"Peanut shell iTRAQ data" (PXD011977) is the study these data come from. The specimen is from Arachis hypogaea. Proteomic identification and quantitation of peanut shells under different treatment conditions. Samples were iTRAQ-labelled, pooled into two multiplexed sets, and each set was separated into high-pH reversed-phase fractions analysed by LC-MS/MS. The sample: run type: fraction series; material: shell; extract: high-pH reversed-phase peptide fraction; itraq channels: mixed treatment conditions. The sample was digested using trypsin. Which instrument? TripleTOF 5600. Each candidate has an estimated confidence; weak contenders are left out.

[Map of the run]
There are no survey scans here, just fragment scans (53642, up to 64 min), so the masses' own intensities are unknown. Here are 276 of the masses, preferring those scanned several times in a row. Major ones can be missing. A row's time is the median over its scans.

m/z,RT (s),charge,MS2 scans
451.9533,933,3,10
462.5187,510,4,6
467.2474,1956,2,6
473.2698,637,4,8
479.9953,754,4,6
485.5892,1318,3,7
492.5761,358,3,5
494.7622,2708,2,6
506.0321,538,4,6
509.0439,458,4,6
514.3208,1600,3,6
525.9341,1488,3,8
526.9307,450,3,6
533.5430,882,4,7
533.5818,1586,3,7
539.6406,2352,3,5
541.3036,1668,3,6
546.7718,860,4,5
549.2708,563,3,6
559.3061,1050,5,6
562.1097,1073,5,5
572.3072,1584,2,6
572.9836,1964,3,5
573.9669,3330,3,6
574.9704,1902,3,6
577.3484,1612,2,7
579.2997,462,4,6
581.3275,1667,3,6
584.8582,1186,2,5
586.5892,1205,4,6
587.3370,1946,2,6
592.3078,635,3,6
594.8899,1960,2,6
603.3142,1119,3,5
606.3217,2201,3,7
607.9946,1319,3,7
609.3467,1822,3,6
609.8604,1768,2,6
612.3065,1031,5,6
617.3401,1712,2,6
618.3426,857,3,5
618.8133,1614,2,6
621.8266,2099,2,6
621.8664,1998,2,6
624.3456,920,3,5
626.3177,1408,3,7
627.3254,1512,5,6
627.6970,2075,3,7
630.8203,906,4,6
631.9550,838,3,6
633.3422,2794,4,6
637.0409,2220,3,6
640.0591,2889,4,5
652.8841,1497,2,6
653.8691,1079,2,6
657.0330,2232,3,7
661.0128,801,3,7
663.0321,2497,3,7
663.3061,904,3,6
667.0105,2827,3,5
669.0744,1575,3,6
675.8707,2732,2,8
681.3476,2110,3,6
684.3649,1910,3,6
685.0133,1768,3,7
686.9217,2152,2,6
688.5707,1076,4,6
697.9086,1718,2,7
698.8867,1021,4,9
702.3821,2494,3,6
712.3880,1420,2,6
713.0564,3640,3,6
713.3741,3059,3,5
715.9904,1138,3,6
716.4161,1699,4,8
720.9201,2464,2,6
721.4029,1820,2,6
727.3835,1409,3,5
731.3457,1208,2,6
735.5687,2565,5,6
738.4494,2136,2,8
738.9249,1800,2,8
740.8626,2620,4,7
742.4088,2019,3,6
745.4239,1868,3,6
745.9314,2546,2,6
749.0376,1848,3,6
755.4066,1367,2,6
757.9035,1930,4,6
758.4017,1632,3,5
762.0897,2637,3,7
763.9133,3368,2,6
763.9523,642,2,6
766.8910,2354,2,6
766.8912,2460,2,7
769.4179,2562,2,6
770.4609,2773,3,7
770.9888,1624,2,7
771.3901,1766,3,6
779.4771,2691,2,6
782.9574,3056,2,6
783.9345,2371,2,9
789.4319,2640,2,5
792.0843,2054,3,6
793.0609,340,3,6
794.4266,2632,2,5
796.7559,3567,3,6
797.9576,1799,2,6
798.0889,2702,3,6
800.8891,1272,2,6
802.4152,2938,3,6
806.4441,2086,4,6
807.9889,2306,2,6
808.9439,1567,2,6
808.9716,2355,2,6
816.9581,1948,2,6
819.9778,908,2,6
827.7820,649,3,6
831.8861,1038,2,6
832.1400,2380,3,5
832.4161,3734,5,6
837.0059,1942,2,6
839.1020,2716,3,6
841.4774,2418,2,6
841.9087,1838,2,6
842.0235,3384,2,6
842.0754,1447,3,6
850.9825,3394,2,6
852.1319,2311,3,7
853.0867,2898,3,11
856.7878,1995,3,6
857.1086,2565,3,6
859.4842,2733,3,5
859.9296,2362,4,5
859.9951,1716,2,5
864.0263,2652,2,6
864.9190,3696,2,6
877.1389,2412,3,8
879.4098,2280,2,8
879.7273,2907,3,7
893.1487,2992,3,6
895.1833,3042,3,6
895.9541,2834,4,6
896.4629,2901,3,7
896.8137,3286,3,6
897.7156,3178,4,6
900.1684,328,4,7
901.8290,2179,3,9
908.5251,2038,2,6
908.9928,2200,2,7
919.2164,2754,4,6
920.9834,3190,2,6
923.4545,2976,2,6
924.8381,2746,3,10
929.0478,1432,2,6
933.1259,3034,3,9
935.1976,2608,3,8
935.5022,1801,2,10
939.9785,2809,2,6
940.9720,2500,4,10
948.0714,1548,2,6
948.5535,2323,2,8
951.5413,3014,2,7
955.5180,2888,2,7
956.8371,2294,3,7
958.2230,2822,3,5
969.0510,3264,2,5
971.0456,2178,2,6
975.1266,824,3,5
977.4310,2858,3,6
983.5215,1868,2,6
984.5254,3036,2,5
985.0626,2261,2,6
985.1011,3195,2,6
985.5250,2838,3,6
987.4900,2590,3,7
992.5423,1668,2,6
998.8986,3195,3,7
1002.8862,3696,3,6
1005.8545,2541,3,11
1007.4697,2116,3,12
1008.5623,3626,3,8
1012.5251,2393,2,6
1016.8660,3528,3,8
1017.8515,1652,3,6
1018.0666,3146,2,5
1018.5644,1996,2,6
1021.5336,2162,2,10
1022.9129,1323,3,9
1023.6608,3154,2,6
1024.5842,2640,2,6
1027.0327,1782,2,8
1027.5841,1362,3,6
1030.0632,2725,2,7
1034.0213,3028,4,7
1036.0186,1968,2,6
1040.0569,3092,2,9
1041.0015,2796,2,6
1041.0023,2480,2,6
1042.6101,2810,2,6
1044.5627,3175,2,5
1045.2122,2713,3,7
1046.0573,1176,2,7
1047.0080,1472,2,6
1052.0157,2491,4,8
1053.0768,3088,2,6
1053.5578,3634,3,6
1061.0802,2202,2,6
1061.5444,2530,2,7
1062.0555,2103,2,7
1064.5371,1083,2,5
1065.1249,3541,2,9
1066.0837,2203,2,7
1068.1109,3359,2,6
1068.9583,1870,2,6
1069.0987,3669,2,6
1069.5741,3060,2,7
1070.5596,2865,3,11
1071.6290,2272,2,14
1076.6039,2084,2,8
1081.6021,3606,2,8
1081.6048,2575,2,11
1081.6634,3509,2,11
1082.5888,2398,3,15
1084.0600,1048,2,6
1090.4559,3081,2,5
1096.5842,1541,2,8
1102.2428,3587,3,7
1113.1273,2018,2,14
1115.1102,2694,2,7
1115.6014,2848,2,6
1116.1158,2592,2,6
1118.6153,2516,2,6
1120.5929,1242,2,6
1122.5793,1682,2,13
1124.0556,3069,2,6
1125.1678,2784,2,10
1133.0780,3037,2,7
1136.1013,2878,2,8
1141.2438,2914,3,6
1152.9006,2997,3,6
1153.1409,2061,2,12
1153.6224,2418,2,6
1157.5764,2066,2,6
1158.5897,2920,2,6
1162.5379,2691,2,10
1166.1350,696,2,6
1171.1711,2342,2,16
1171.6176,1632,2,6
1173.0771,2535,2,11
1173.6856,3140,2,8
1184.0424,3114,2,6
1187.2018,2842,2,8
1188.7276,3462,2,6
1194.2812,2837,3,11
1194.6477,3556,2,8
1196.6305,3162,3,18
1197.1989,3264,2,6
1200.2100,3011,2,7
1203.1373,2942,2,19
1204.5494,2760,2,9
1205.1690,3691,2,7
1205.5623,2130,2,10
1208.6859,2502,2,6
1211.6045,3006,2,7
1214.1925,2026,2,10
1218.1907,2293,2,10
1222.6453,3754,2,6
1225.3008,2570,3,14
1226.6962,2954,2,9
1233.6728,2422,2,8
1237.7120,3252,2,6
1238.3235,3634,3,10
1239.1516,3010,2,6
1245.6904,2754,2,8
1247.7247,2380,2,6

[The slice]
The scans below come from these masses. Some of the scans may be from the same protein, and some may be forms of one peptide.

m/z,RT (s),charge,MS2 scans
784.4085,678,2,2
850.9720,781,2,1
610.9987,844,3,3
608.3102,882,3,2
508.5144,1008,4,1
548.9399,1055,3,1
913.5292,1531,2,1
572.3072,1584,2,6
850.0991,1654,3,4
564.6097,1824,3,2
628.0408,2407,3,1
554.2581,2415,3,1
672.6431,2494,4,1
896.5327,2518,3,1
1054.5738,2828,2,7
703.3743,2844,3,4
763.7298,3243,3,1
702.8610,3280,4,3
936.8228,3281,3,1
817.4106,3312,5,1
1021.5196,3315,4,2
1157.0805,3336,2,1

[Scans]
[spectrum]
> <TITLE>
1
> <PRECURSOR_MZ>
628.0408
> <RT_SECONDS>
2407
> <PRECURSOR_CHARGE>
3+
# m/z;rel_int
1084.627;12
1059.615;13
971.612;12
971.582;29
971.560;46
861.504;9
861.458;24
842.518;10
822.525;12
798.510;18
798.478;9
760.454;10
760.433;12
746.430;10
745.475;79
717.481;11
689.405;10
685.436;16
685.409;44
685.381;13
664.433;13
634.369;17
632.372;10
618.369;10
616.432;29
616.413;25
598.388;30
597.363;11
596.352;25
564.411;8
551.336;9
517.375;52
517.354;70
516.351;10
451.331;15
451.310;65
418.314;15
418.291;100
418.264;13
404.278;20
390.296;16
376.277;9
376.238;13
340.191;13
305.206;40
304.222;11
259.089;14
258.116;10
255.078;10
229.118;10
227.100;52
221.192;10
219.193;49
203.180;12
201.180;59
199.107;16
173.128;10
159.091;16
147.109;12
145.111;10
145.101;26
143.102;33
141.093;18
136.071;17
Explained peaks:
mz,ion
451.310,y(1) +K[iTRAQ8plex]
598.388,y(2) +F
685.409,y(3) +S
798.510,y(4) +L
418.291,b(1) +[iTRAQ8plex]-I
517.375,b(2) +V
616.432,b(3) +V
745.475,b(4) +E
842.518,b(5) +P
971.582,b(6) +E
390.296,a(1)
717.481,a(4)
Suggested sequence: [iTRAQ8plex]-IVVEPEILSFK[iTRAQ8plex]
ID confidence: 99%

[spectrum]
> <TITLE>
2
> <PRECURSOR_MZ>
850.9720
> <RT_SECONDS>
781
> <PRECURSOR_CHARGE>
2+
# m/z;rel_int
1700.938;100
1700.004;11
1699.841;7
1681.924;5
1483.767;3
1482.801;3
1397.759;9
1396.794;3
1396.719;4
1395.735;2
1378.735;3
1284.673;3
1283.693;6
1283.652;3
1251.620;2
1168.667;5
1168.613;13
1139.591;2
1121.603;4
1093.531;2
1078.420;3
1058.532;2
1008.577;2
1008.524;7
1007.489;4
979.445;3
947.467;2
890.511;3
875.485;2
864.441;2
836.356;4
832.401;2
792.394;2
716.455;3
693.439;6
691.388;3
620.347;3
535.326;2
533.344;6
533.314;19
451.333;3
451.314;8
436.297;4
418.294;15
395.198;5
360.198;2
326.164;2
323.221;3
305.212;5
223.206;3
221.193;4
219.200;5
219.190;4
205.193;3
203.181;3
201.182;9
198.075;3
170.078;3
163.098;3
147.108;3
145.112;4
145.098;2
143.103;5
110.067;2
Explained peaks:
mz,ion
451.314,y(1) +K[iTRAQ8plex]
693.439,y(3) +LE
1168.613,y(8)
1283.652,y(9) +N[Deamidated]
418.294,b(1) +[iTRAQ8plex]-L
533.314,b(2) +N[Deamidated]
620.347,b(3) +S
691.388,b(4) +A
1008.524,b(7) +TTD
1121.603,b(8) +L
875.485,b(6)-H2O
1700.938,p
305.212,tag ion
Suggested sequence: [iTRAQ8plex]-LN[Deamidated]SATTDLEK[iTRAQ8plex]
ID confidence: 99%

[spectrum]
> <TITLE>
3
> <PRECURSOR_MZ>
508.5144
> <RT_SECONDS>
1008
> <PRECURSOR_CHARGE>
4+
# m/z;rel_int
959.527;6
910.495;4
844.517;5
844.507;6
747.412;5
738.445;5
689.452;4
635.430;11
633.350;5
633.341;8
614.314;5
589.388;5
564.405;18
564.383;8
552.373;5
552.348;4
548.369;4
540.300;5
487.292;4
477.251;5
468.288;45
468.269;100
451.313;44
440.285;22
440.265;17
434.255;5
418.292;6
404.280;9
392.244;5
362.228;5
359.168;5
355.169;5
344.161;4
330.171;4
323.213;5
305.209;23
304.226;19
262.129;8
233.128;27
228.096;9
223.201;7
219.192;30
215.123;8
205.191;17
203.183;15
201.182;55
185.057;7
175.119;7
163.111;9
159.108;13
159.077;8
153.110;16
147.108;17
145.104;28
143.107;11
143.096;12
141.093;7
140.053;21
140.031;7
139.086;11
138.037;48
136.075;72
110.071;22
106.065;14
Explained peaks: -
Suggested sequence: no peptide assigned

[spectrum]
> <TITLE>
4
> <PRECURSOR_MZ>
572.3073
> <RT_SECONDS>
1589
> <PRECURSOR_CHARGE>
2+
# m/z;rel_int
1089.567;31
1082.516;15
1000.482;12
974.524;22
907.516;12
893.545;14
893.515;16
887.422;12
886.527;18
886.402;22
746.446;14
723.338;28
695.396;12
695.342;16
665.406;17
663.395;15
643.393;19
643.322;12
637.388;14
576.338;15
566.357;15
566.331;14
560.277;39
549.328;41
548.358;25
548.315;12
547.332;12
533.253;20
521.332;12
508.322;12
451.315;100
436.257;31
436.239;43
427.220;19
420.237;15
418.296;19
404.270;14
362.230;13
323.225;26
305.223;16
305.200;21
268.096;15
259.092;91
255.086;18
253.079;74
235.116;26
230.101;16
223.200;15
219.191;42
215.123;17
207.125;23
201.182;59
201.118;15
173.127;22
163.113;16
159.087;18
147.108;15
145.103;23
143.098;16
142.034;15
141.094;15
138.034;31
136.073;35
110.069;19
Explained peaks: -
Suggested sequence: unassigned

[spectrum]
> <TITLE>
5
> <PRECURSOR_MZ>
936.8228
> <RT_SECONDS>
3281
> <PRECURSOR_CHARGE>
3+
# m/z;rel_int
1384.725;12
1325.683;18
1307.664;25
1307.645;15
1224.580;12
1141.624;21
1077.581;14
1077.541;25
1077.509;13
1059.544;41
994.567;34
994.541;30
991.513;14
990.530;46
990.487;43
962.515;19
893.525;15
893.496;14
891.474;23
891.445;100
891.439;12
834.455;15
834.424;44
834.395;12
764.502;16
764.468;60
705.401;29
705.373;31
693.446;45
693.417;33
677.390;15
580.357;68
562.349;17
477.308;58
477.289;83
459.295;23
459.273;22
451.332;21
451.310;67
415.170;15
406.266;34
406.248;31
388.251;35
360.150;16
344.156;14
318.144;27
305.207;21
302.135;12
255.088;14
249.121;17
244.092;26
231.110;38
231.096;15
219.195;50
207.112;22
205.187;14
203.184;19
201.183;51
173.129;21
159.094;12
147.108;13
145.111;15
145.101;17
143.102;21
Explained peaks:
mz,ion
451.310,y(1) +K[iTRAQ8plex]
580.357,y(2) +E
693.446,y(3) +L
764.468,y(4) +A
893.525,y(5) +E
994.567,y(6) +T
1141.624,y(7) +F
1384.725,y(9) +DQ
406.266,b(1) +[iTRAQ8plex]-T
477.289,b(2) +A
705.401,b(4) +PM
834.424,b(5) +E
891.445,b(6) +G
990.530,b(7) +V
1077.541,b(8) +S
1325.683,b(10) +FT
562.349,y(2)-H2O
459.295,b(2)-H2O
1059.544,b(8)-H2O
1307.664,b(10)-H2O
677.390,a(4)
231.096,TE internal
231.110,FT-H2O internal
244.092,DQ internal
249.121,FT internal
302.135,TEA internal
Suggested sequence: [iTRAQ8plex]-TAPMEGVSFTVDQFTEALEK[iTRAQ8plex]
ID confidence: 99%

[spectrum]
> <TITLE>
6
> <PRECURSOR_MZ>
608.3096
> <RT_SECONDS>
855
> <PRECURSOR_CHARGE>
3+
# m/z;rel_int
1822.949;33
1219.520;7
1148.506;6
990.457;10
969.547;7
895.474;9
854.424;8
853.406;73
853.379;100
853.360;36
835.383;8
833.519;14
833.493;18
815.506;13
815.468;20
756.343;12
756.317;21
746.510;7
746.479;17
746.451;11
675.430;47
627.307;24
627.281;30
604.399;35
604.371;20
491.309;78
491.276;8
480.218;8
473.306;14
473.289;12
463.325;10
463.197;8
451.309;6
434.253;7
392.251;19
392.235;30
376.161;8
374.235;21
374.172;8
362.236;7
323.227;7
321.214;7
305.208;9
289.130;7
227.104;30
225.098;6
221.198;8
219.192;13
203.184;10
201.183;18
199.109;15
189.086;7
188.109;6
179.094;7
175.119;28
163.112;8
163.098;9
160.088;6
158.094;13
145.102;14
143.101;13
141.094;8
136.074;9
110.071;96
Explained peaks:
mz,ion
175.119,y(1) +R
480.218,y(4) +SSM
627.281,y(5) +F
756.343,y(6) +E
853.379,y(7) +P
990.457,y(8) +H
1148.506,y(10) +AS
1219.520,y(11) +A
392.251,b(1) +[iTRAQ8plex]-S
491.309,b(2) +V
604.399,b(3) +I
675.430,b(4) +A
746.479,b(5) +A
833.493,b(6) +S
158.094,y(1)-NH3
289.130,y(2)-NH3
376.161,y(3)-NH3
463.197,y(4)-NH3
835.383,y(7)-H2O
473.306,b(2)-H2O
815.506,b(6)-H2O
463.325,a(2)
225.098,SH internal
110.071,immonium H
305.208,tag ion
Suggested sequence: [iTRAQ8plex]-SVIAASHPEFSSMR
ID confidence: 99%

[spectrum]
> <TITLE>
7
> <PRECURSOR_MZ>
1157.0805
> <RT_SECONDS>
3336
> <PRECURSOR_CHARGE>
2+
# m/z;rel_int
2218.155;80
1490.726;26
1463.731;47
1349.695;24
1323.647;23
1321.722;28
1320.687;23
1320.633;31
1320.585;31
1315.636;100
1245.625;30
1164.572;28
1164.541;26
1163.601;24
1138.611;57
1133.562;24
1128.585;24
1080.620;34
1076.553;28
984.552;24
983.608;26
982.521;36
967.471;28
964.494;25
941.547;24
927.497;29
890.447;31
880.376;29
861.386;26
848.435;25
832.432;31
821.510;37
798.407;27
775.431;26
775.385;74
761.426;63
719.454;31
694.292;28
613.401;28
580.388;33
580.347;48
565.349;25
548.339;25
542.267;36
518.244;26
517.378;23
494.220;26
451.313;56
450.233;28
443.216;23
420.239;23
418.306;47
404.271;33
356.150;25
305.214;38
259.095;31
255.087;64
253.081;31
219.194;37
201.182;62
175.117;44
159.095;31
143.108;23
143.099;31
Explained peaks: -
Suggested sequence: unassigned

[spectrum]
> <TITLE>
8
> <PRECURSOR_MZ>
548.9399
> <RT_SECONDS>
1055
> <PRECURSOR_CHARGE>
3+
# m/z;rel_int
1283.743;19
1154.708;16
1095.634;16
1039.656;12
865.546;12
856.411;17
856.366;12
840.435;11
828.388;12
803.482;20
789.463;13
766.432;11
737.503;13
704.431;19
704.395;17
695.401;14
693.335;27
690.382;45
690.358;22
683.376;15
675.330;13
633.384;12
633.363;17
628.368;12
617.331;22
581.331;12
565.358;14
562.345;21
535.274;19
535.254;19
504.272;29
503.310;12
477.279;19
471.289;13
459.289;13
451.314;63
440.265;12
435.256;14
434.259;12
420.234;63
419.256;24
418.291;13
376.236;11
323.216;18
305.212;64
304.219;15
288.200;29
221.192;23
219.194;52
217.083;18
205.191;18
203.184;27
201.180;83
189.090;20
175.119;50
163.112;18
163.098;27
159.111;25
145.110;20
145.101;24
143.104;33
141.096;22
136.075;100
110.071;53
Explained peaks:
mz,ion
175.119,y(1) +R
288.200,y(2) +L
504.272,y(4) +SE
690.382,y(6) +SV
420.234,b(1) +[iTRAQ8plex]-D
535.274,b(2) +N[Deamidated]
693.335,b(4) +TG
856.411,b(5) +Y
675.330,b(4)-H2O
136.075,immonium Y
305.212,tag ion
Suggested sequence: [iTRAQ8plex]-DN[Deamidated]TGYVSVSELR
ID confidence: 98%

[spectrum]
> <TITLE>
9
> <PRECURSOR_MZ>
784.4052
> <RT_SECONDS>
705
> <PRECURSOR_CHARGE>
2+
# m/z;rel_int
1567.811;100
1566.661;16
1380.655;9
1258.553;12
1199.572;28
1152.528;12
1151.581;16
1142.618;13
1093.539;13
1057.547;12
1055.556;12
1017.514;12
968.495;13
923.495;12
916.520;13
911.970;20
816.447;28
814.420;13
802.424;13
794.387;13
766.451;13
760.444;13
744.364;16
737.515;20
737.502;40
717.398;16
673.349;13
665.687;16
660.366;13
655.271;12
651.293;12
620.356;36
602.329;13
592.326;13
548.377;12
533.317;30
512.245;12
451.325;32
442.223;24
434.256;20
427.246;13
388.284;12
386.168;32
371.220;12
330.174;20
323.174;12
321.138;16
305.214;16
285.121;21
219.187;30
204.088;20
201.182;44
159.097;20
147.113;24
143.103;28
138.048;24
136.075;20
Explained peaks: -
Suggested sequence: not identified

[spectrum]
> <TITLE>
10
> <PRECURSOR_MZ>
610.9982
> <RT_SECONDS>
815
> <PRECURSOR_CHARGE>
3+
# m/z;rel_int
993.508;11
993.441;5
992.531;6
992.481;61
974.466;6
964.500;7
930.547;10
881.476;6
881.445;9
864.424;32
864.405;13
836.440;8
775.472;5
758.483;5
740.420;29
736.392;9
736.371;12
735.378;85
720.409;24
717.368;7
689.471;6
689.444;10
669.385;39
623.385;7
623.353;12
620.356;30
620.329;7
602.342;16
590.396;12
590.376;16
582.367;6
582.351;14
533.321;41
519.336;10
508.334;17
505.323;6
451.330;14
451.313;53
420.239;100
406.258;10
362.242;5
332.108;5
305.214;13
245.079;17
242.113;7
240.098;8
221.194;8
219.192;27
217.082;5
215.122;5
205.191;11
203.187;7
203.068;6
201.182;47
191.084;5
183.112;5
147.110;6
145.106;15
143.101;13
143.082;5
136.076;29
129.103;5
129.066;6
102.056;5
Explained peaks:
mz,ion
451.313,y(1) +K[iTRAQ8plex]
582.351,y(2) +M
669.385,y(3) +S
740.420,y(4) +A
420.239,b(1) +[iTRAQ8plex]-D
533.321,b(2) +L
620.356,b(3) +S
735.378,b(4) +D
864.424,b(5) +E
992.481,b(6) +Q
602.342,b(3)-H2O
717.368,b(4)-H2O
974.466,b(6)-H2O
505.323,a(2)
332.108,SDE internal
102.056,immonium E
305.214,tag ion
Suggested sequence: [iTRAQ8plex]-DLSDEQVASMK[iTRAQ8plex]
ID confidence: 99%

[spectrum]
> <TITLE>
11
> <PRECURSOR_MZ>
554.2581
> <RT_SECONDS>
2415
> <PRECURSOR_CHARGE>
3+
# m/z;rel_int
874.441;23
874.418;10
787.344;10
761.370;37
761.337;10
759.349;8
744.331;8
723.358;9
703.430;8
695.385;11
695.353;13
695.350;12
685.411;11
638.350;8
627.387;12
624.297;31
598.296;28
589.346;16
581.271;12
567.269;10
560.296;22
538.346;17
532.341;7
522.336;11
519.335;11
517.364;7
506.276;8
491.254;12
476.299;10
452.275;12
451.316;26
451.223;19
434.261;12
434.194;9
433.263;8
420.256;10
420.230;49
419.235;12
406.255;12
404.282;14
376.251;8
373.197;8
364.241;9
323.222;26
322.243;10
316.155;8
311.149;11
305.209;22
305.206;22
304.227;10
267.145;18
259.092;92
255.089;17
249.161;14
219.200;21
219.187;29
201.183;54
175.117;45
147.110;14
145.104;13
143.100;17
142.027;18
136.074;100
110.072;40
Explained peaks:
mz,ion
175.117,y(1) +R
451.223,y(3) +FE
598.296,y(4) +F
761.370,y(5) +Y
874.441,y(6) +L
420.230,b(1) +[iTRAQ8plex]-D
567.269,b(2) +M[Oxidation]
624.297,b(3) +G
787.344,b(4) +Y
434.194,y(3)-NH3
581.271,y(4)-NH3
744.331,y(5)-NH3
560.296,b(3)-CH4SO
723.358,b(4)-CH4SO
136.074,immonium Y
305.209,tag ion
Suggested sequence: [iTRAQ8plex]-DM[Oxidation]GYLYFFER
ID confidence: 99%

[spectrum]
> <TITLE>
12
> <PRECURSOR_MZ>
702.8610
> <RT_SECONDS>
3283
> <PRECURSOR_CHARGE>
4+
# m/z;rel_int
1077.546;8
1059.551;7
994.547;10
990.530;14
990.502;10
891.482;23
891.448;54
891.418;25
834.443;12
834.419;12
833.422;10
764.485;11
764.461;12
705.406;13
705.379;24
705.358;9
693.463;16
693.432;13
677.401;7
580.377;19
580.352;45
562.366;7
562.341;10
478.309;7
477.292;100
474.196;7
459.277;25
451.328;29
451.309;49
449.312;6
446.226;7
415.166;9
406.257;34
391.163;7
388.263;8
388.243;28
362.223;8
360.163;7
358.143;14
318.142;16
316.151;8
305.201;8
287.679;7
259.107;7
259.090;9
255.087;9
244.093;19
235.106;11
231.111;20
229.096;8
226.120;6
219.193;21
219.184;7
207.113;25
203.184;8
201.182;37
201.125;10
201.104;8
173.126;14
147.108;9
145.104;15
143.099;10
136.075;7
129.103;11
Same neutral mass as scan 5, in a different charge state and at about the same time. Shared peaks include that scan's b(6), b(7), b(8), y(1), y(2), y(3), y(4) and y(6).
Explained peaks:
mz,ion
451.309,y(1) +K[iTRAQ8plex]
580.352,y(2) +E
693.432,y(3) +L
764.485,y(4) +A
994.547,y(6) +TE
406.257,b(1) +[iTRAQ8plex]-T
477.292,b(2) +A
705.379,b(4) +PM
834.443,b(5) +E
891.448,b(6) +G
990.530,b(7) +V
1077.546,b(8) +S
562.341,y(2)-H2O
459.277,b(2)-H2O
1059.551,b(8)-H2O
Suggested sequence: [iTRAQ8plex]-TAPMEGVSFTVDQFTEALEK[iTRAQ8plex]
ID confidence: 99%

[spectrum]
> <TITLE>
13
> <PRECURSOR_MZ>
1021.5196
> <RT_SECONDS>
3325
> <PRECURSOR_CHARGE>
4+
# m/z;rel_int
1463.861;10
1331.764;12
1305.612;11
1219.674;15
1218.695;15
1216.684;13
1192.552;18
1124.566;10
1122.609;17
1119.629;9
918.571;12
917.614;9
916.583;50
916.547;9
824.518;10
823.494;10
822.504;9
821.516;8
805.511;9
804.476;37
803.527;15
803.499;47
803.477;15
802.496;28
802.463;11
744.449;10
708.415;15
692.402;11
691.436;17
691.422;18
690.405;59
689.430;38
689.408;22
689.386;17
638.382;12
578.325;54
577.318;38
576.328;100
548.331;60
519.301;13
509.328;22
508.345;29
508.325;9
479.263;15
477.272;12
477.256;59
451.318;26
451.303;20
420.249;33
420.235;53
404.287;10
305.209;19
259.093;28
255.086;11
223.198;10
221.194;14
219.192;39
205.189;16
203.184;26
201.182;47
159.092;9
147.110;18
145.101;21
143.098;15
Explained peaks:
mz,ion
451.318,y(1) +K[iTRAQ8plex]
1119.629,y(7)
477.272,y(9)^3+ +YF
576.328,y(12)^3+ +PTV
404.287,b(1) +[iTRAQ8plex]-V
519.301,b(2) +D
1192.552,b(8)
Suggested sequence: [iTRAQ8plex]-VDATEENELAQEYDIQGFPTVYFFIDGVHK[iTRAQ8plex]
ID confidence: 50%
Alternatives: [iTRAQ8plex]-HC[Carbamidomethyl]FGFLRC[Carbamidomethyl]GLETITGQLDDFFDDIVQSRK[iTRAQ8plex] (confidence 5%)

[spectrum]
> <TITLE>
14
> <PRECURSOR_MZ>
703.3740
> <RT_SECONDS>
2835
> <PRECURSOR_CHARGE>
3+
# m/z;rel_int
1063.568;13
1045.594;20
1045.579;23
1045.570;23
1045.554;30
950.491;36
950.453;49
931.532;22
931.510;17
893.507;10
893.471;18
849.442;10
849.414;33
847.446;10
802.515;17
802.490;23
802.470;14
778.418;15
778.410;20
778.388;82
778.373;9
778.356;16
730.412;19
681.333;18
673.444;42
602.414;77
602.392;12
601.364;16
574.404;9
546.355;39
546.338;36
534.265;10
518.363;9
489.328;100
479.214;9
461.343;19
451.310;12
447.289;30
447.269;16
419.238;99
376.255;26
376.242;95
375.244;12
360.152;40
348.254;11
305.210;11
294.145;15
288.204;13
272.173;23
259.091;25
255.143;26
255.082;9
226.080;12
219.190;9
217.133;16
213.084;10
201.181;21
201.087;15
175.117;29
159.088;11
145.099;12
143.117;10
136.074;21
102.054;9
Explained peaks:
mz,ion
175.117,y(1) +R
272.173,y(2) +P
419.238,y(3) +F
534.265,y(4) +D
681.333,y(5) +F
778.388,y(6) +P
849.414,y(7) +A
950.491,y(8) +T
1063.568,y(9) +L
376.255,b(1) +[iTRAQ8plex]-A
489.328,b(2) +I
602.414,b(3) +I
673.444,b(4) +A
802.490,b(5) +E
931.532,b(6) +E
1045.579,b(7) +N
255.143,y(2)-NH3
1045.554,y(9)-H2O
348.254,a(1)
461.343,a(2)
201.087,AE internal
259.091,EE internal
360.152,PFD internal
102.054,immonium E
305.210,tag ion
Suggested sequence: [iTRAQ8plex]-AIIAEENLTAPFDFPR
ID confidence: 99%

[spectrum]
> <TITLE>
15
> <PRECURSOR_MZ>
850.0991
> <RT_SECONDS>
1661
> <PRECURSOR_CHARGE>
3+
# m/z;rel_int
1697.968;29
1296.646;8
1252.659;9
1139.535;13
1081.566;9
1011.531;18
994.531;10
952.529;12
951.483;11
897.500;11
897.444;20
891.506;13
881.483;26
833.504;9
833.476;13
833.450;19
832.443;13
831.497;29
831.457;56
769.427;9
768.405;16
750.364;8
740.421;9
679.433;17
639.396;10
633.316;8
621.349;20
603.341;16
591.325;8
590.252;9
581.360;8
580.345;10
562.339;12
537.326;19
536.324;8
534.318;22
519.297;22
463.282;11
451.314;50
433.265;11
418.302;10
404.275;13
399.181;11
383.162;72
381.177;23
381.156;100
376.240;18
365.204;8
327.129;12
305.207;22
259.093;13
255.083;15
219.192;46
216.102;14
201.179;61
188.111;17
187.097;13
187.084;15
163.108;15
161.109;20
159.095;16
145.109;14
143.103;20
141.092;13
Explained peaks:
mz,ion
451.314,y(1) +K[iTRAQ8plex]
679.433,y(3) +VE
881.483,y(5) +SD
952.529,y(6) +A
1081.566,y(7) +E
1296.646,y(9) +SQ
463.282,b(2) +[iTRAQ8plex]-AS
534.318,b(3) +A
621.349,b(4) +S
768.405,b(5) +F
897.444,b(6) +E
1252.659,b(9) +NQL
562.339,y(2)-H2O
603.341,b(4)-H2O
740.421,a(5)
Suggested sequence: [iTRAQ8plex]-ASASFENQLSQEASDVEK[iTRAQ8plex]
ID confidence: 99%

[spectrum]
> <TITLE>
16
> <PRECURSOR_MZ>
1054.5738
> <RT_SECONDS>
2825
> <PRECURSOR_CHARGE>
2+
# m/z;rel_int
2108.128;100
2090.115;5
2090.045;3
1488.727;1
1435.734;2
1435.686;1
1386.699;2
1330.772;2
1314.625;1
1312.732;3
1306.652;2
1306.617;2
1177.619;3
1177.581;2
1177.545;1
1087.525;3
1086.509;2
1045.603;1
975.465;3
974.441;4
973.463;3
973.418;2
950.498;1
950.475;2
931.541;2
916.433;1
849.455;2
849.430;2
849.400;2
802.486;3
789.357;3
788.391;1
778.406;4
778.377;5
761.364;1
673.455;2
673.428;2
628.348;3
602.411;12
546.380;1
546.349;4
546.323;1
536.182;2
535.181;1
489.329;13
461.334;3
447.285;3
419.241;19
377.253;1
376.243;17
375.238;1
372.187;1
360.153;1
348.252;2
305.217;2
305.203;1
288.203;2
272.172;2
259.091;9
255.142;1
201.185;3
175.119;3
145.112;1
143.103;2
Same neutral mass as scan 14, at another charge and at about the same time. The peaks in common include that scan's b(6), b(7), y(1), y(2), y(3), y(6), y(7) and y(8).
Explained peaks:
mz,ion
175.119,y(1) +R
272.172,y(2) +P
419.241,y(3) +F
778.377,y(6) +PFD
849.430,y(7) +A
950.475,y(8) +T
1177.619,y(10) +NL
1306.652,y(11) +E
1435.686,y(12) +E
376.243,b(1) +[iTRAQ8plex]-A
489.329,b(2) +I
602.411,b(3) +I
673.455,b(4) +A
802.486,b(5) +E
931.541,b(6) +E
1045.603,b(7) +N
1330.772,b(10) +LTA
255.142,y(2)-NH3
761.364,y(6)-NH3
1488.727,y(13)-H2O
1312.732,b(10)-H2O
348.252,a(1)
461.334,a(2)
2108.128,p
360.153,PFD internal
Suggested sequence: [iTRAQ8plex]-AIIAEENLTAPFDFPR
ID confidence: 99%

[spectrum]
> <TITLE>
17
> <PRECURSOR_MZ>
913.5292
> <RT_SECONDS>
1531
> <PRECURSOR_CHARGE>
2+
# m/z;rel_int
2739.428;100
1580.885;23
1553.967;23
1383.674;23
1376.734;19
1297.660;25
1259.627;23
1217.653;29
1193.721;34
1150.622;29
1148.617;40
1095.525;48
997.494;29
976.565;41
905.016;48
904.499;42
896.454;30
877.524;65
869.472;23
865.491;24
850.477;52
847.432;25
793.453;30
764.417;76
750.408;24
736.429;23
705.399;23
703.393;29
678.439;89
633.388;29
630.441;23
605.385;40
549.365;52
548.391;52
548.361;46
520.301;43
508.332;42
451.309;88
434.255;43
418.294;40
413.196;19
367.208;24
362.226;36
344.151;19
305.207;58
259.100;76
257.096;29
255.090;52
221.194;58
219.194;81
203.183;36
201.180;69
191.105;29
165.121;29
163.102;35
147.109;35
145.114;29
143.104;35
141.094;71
Explained peaks:
mz,ion
451.309,y(1) +K[iTRAQ8plex]
508.332,y(2) +G
678.439,y(4) +GI
793.453,y(5) +D
850.477,y(6) +G
520.301,b(2) +[iTRAQ8plex]-TN
633.388,b(3) +L
764.417,b(4) +M
877.524,b(5) +L
976.565,b(6) +V
1148.617,b(8) +GD
605.385,a(3)
736.429,a(4)
905.016,p-NH3^2+
305.207,tag ion
Suggested sequence: [iTRAQ8plex]-TNLMLVGDGIGK[iTRAQ8plex]
ID confidence: 99%

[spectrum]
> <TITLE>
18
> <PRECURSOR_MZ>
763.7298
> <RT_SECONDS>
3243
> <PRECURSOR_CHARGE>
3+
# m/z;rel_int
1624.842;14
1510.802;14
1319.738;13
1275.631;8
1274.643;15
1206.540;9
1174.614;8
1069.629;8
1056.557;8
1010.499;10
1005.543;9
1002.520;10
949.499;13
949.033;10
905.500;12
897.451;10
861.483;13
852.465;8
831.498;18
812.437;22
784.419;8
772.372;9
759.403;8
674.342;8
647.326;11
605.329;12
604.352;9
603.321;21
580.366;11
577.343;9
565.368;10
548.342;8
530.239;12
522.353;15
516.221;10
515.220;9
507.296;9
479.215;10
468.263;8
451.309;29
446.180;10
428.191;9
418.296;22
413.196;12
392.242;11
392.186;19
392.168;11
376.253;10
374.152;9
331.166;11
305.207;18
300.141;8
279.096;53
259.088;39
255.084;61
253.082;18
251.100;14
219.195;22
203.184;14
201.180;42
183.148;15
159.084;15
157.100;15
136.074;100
Explained peaks: -
Suggested sequence: no reliable match

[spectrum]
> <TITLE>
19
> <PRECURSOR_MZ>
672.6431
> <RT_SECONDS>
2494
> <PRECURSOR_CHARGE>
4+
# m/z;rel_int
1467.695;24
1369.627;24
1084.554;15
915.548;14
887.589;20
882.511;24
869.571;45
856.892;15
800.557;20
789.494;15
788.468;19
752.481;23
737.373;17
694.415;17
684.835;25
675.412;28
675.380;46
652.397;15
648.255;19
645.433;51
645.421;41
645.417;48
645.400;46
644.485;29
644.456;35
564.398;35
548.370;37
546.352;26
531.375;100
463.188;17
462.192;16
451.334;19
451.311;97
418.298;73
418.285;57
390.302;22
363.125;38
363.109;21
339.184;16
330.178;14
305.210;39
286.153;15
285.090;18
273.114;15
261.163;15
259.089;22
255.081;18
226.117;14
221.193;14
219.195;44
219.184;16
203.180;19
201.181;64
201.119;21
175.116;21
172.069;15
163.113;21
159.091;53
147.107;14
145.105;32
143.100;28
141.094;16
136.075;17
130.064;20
Explained peaks:
mz,ion
451.311,y(1) +K[iTRAQ8plex]
548.370,y(2) +P
645.421,y(3) +P
915.548,y(6) +GNV
418.298,b(1) +[iTRAQ8plex]-L
531.375,b(2) +I
644.456,b(3) +I
800.557,b(5) +VG
887.589,b(6) +S
869.571,b(6)-H2O
390.302,a(1)
305.210,tag ion
Suggested sequence: [iTRAQ8plex]-LIIVGSITGNTNTLAGNVPPK[iTRAQ8plex]
ID confidence: 90%

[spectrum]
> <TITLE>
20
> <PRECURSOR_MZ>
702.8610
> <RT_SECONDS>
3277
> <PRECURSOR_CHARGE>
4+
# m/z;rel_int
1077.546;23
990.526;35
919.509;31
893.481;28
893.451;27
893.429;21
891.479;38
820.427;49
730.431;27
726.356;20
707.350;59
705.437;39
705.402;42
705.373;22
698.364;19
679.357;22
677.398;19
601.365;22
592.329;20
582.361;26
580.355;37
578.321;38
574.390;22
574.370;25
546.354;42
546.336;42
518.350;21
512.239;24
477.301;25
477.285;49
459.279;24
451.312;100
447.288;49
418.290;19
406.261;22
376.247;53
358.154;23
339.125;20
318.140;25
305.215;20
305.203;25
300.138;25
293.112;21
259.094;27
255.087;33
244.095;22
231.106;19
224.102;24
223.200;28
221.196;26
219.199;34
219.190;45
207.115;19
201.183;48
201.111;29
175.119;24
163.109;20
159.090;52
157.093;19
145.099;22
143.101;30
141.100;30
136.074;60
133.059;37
The same precursor as scan 12 and at about the same time. Shared peaks include that scan's b(1), b(2), b(7), b(8), y(1) and y(2).
Explained peaks:
mz,ion
451.312,y(1) +K[iTRAQ8plex]
580.355,y(2) +E
406.261,b(1) +[iTRAQ8plex]-T
477.301,b(2) +A
705.402,b(4) +PM
990.526,b(7) +EGV
1077.546,b(8) +S
459.279,b(2)-H2O
546.354,a(3)
677.398,a(4)
698.364,p-H2O^4+
305.215,tag ion
Suggested sequence: [iTRAQ8plex]-TAPMEGVSFTVDQFTEALEK[iTRAQ8plex]
ID confidence: 90%

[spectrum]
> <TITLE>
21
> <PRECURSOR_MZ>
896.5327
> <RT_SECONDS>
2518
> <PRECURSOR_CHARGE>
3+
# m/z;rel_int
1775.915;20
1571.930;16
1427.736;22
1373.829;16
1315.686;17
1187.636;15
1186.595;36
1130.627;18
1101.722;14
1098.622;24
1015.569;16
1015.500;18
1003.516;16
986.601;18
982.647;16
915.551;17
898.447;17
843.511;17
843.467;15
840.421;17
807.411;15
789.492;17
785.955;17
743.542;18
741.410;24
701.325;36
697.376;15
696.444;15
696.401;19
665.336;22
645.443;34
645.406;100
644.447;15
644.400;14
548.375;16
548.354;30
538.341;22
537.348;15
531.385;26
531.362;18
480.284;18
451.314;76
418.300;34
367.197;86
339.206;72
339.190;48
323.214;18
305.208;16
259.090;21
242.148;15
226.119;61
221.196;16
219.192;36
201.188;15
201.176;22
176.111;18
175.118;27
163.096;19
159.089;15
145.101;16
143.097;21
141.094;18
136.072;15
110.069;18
The same neutral mass as scan 19, in a different charge state and at about the same time. Recurring here: scan 19's b(1), b(2), y(1), y(2) and y(6).
Explained peaks:
mz,ion
451.314,y(1) +K[iTRAQ8plex]
548.375,y(2) +P
323.214,y(3)^2+ +P
915.551,y(6) +GNV
986.601,y(7) +A
418.300,b(1) +[iTRAQ8plex]-L
531.385,b(2) +I
743.542,b(4) +IV
1101.722,b(8)
1373.829,b(11) +GNT
982.647,b(7)-H2O
Suggested sequence: [iTRAQ8plex]-LIIVGSITGNTNTLAGNVPPK[iTRAQ8plex]
ID confidence: 99%

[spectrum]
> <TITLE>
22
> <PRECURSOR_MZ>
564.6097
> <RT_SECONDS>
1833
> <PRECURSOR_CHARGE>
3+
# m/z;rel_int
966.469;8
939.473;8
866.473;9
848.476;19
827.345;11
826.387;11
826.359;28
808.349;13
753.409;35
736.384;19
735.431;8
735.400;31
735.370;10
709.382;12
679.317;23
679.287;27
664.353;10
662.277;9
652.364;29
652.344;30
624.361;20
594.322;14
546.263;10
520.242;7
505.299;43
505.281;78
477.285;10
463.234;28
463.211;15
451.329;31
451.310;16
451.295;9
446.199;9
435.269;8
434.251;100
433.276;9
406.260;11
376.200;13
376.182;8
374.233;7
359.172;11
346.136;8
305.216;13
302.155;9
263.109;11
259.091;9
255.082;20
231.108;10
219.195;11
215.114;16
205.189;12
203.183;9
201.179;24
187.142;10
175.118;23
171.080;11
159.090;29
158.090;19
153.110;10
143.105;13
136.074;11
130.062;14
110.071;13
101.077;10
Explained peaks:
mz,ion
175.118,y(1) +R
376.200,y(4) +GSG
463.234,y(5) +S
679.287,y(7) +DT
826.359,y(8) +F
434.251,b(1) +[iTRAQ8plex]-E
505.299,b(2) +A
652.364,b(3) +F
753.409,b(4) +T
158.090,y(1)-NH3
215.114,y(2)-NH3
359.172,y(4)-NH3
446.199,y(5)-NH3
546.263,y(6)-H2O
662.277,y(7)-NH3
808.349,y(8)-H2O
735.400,b(4)-H2O
848.476,b(5)-H2O
406.260,a(1)
624.361,a(3)
305.216,tag ion
Suggested sequence: [iTRAQ8plex]-EAFTLFDTSGSGR
ID confidence: 99%

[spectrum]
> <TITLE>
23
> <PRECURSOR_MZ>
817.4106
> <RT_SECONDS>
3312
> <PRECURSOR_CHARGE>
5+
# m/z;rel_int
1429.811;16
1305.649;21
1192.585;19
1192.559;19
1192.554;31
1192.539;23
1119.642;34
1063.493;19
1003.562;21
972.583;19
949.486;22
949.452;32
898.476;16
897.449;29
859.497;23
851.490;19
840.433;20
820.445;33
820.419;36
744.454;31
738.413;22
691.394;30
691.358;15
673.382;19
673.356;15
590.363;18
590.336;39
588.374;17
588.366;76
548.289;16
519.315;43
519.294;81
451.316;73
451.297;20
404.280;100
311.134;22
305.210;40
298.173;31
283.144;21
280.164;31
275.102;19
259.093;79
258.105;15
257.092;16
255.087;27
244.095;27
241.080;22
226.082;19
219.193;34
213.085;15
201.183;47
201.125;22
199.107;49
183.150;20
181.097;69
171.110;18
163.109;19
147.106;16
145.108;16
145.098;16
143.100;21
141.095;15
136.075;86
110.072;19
Explained peaks:
mz,ion
451.316,y(1) +K[iTRAQ8plex]
588.374,y(2) +H
744.454,y(4) +GV
859.497,y(5) +D
972.583,y(6) +I
1119.642,y(7) +F
404.280,b(1) +[iTRAQ8plex]-V
519.315,b(2) +D
590.336,b(3) +A
691.394,b(4) +T
820.445,b(5) +E
949.486,b(6) +E
1192.559,b(8) +NE
1305.649,b(9) +L
673.382,b(4)-H2O
280.164,PTV-H2O internal
298.173,PTV internal
110.072,immonium H
136.075,immonium Y
305.210,tag ion
Suggested sequence: [iTRAQ8plex]-VDATEENELAQEYDIQGFPTVYFFIDGVHK[iTRAQ8plex]
ID confidence: 90%

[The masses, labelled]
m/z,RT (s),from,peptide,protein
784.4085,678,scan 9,unassigned,-
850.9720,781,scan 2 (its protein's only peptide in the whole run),[iTRAQ8plex]-LN[Deamidated]SATTDLEK[iTRAQ8plex],"ATP synthase subunit delta', mitochondrial (A0A6B9V7J1) (rests on one peptide)"
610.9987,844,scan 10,[iTRAQ8plex]-DLSDEQVASMK[iTRAQ8plex],EF-hand domain-containing protein (A0A444Z8W2)
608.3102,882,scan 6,[iTRAQ8plex]-SVIAASHPEFSSMR,Ubiquitin carboxyl-terminal hydrolase (A0A445BYR5)
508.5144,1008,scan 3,unassigned,-
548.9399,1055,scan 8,[iTRAQ8plex]-DN[Deamidated]TGYVSVSELR,EF-hand domain-containing protein (A0A444Z8W2)
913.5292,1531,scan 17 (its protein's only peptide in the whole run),[iTRAQ8plex]-TNLMLVGDGIGK[iTRAQ8plex],Pectinesterase (A0A444YIK7) (rests on one peptide)
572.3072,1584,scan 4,unassigned,-
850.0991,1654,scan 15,[iTRAQ8plex]-ASASFENQLSQEASDVEK[iTRAQ8plex],NADPH-protochlorophyllide oxidoreductase (A0A445BZ81)
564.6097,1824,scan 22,[iTRAQ8plex]-EAFTLFDTSGSGR,EF-hand domain-containing protein (A0A444Z8W2)
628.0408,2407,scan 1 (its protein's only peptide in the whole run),[iTRAQ8plex]-IVVEPEILSFK[iTRAQ8plex],Subtilisin-like protease SBT1.7 (A0A445BUN6) (rests on one peptide)
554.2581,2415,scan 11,[iTRAQ8plex]-DM[Oxidation]GYLYFFER,Ubiquitin carboxyl-terminal hydrolase (A0A445BYR5)
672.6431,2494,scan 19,[iTRAQ8plex]-LIIVGSITGNTNTLAGNVPPK[iTRAQ8plex],NADPH-protochlorophyllide oxidoreductase (A0A445BZ81)
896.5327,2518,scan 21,[iTRAQ8plex]-LIIVGSITGNTNTLAGNVPPK[iTRAQ8plex],NADPH-protochlorophyllide oxidoreductase (A0A445BZ81)
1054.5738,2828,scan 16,[iTRAQ8plex]-AIIAEENLTAPFDFPR,EF-hand domain-containing protein (A0A444Z8W2)
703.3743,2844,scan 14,[iTRAQ8plex]-AIIAEENLTAPFDFPR,EF-hand domain-containing protein (A0A444Z8W2)
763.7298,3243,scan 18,unassigned,-
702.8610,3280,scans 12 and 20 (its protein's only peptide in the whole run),[iTRAQ8plex]-TAPMEGVSFTVDQFTEALEK[iTRAQ8plex],Small ribosomal subunit protein bS1c (A0A444ZEA1) (rests on one peptide)
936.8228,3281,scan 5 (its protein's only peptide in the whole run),[iTRAQ8plex]-TAPMEGVSFTVDQFTEALEK[iTRAQ8plex],Small ribosomal subunit protein bS1c (A0A444ZEA1) (rests on one peptide)
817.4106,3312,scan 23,[iTRAQ8plex]-VDATEENELAQEYDIQGFPTVYFFIDGVHK[iTRAQ8plex],Protein disulfide-isomerase (A0A444Y833)
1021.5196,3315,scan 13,[iTRAQ8plex]-VDATEENELAQEYDIQGFPTVYFFIDGVHK[iTRAQ8plex] (only a guess),"Protein disulfide-isomerase (A0A444Y833), if the peptide is right"
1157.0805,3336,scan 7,unassigned,-

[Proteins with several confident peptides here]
- Scans 6 and 11: 2 peptides of Ubiquitin carboxyl-terminal hydrolase (Ahy_A08g040170, A0A445BYR5). These scans cover residues 411-424 and 798-807 of its 810 residues.
- Scans 8, 10, 14, 16 and 22: 4 peptides of EF-hand domain-containing protein (Ahy_A05g025851, A0A444Z8W2). These scans cover residues 4-27, 51-66 and 94-105 of its 147 residues.
- Scans 15, 19 and 21: 2 peptides of NADPH-protochlorophyllide oxidoreductase (Ahy_A08g040226, A0A445BZ81). These scans cover residues 221-241 and 367-384 of its 399 residues.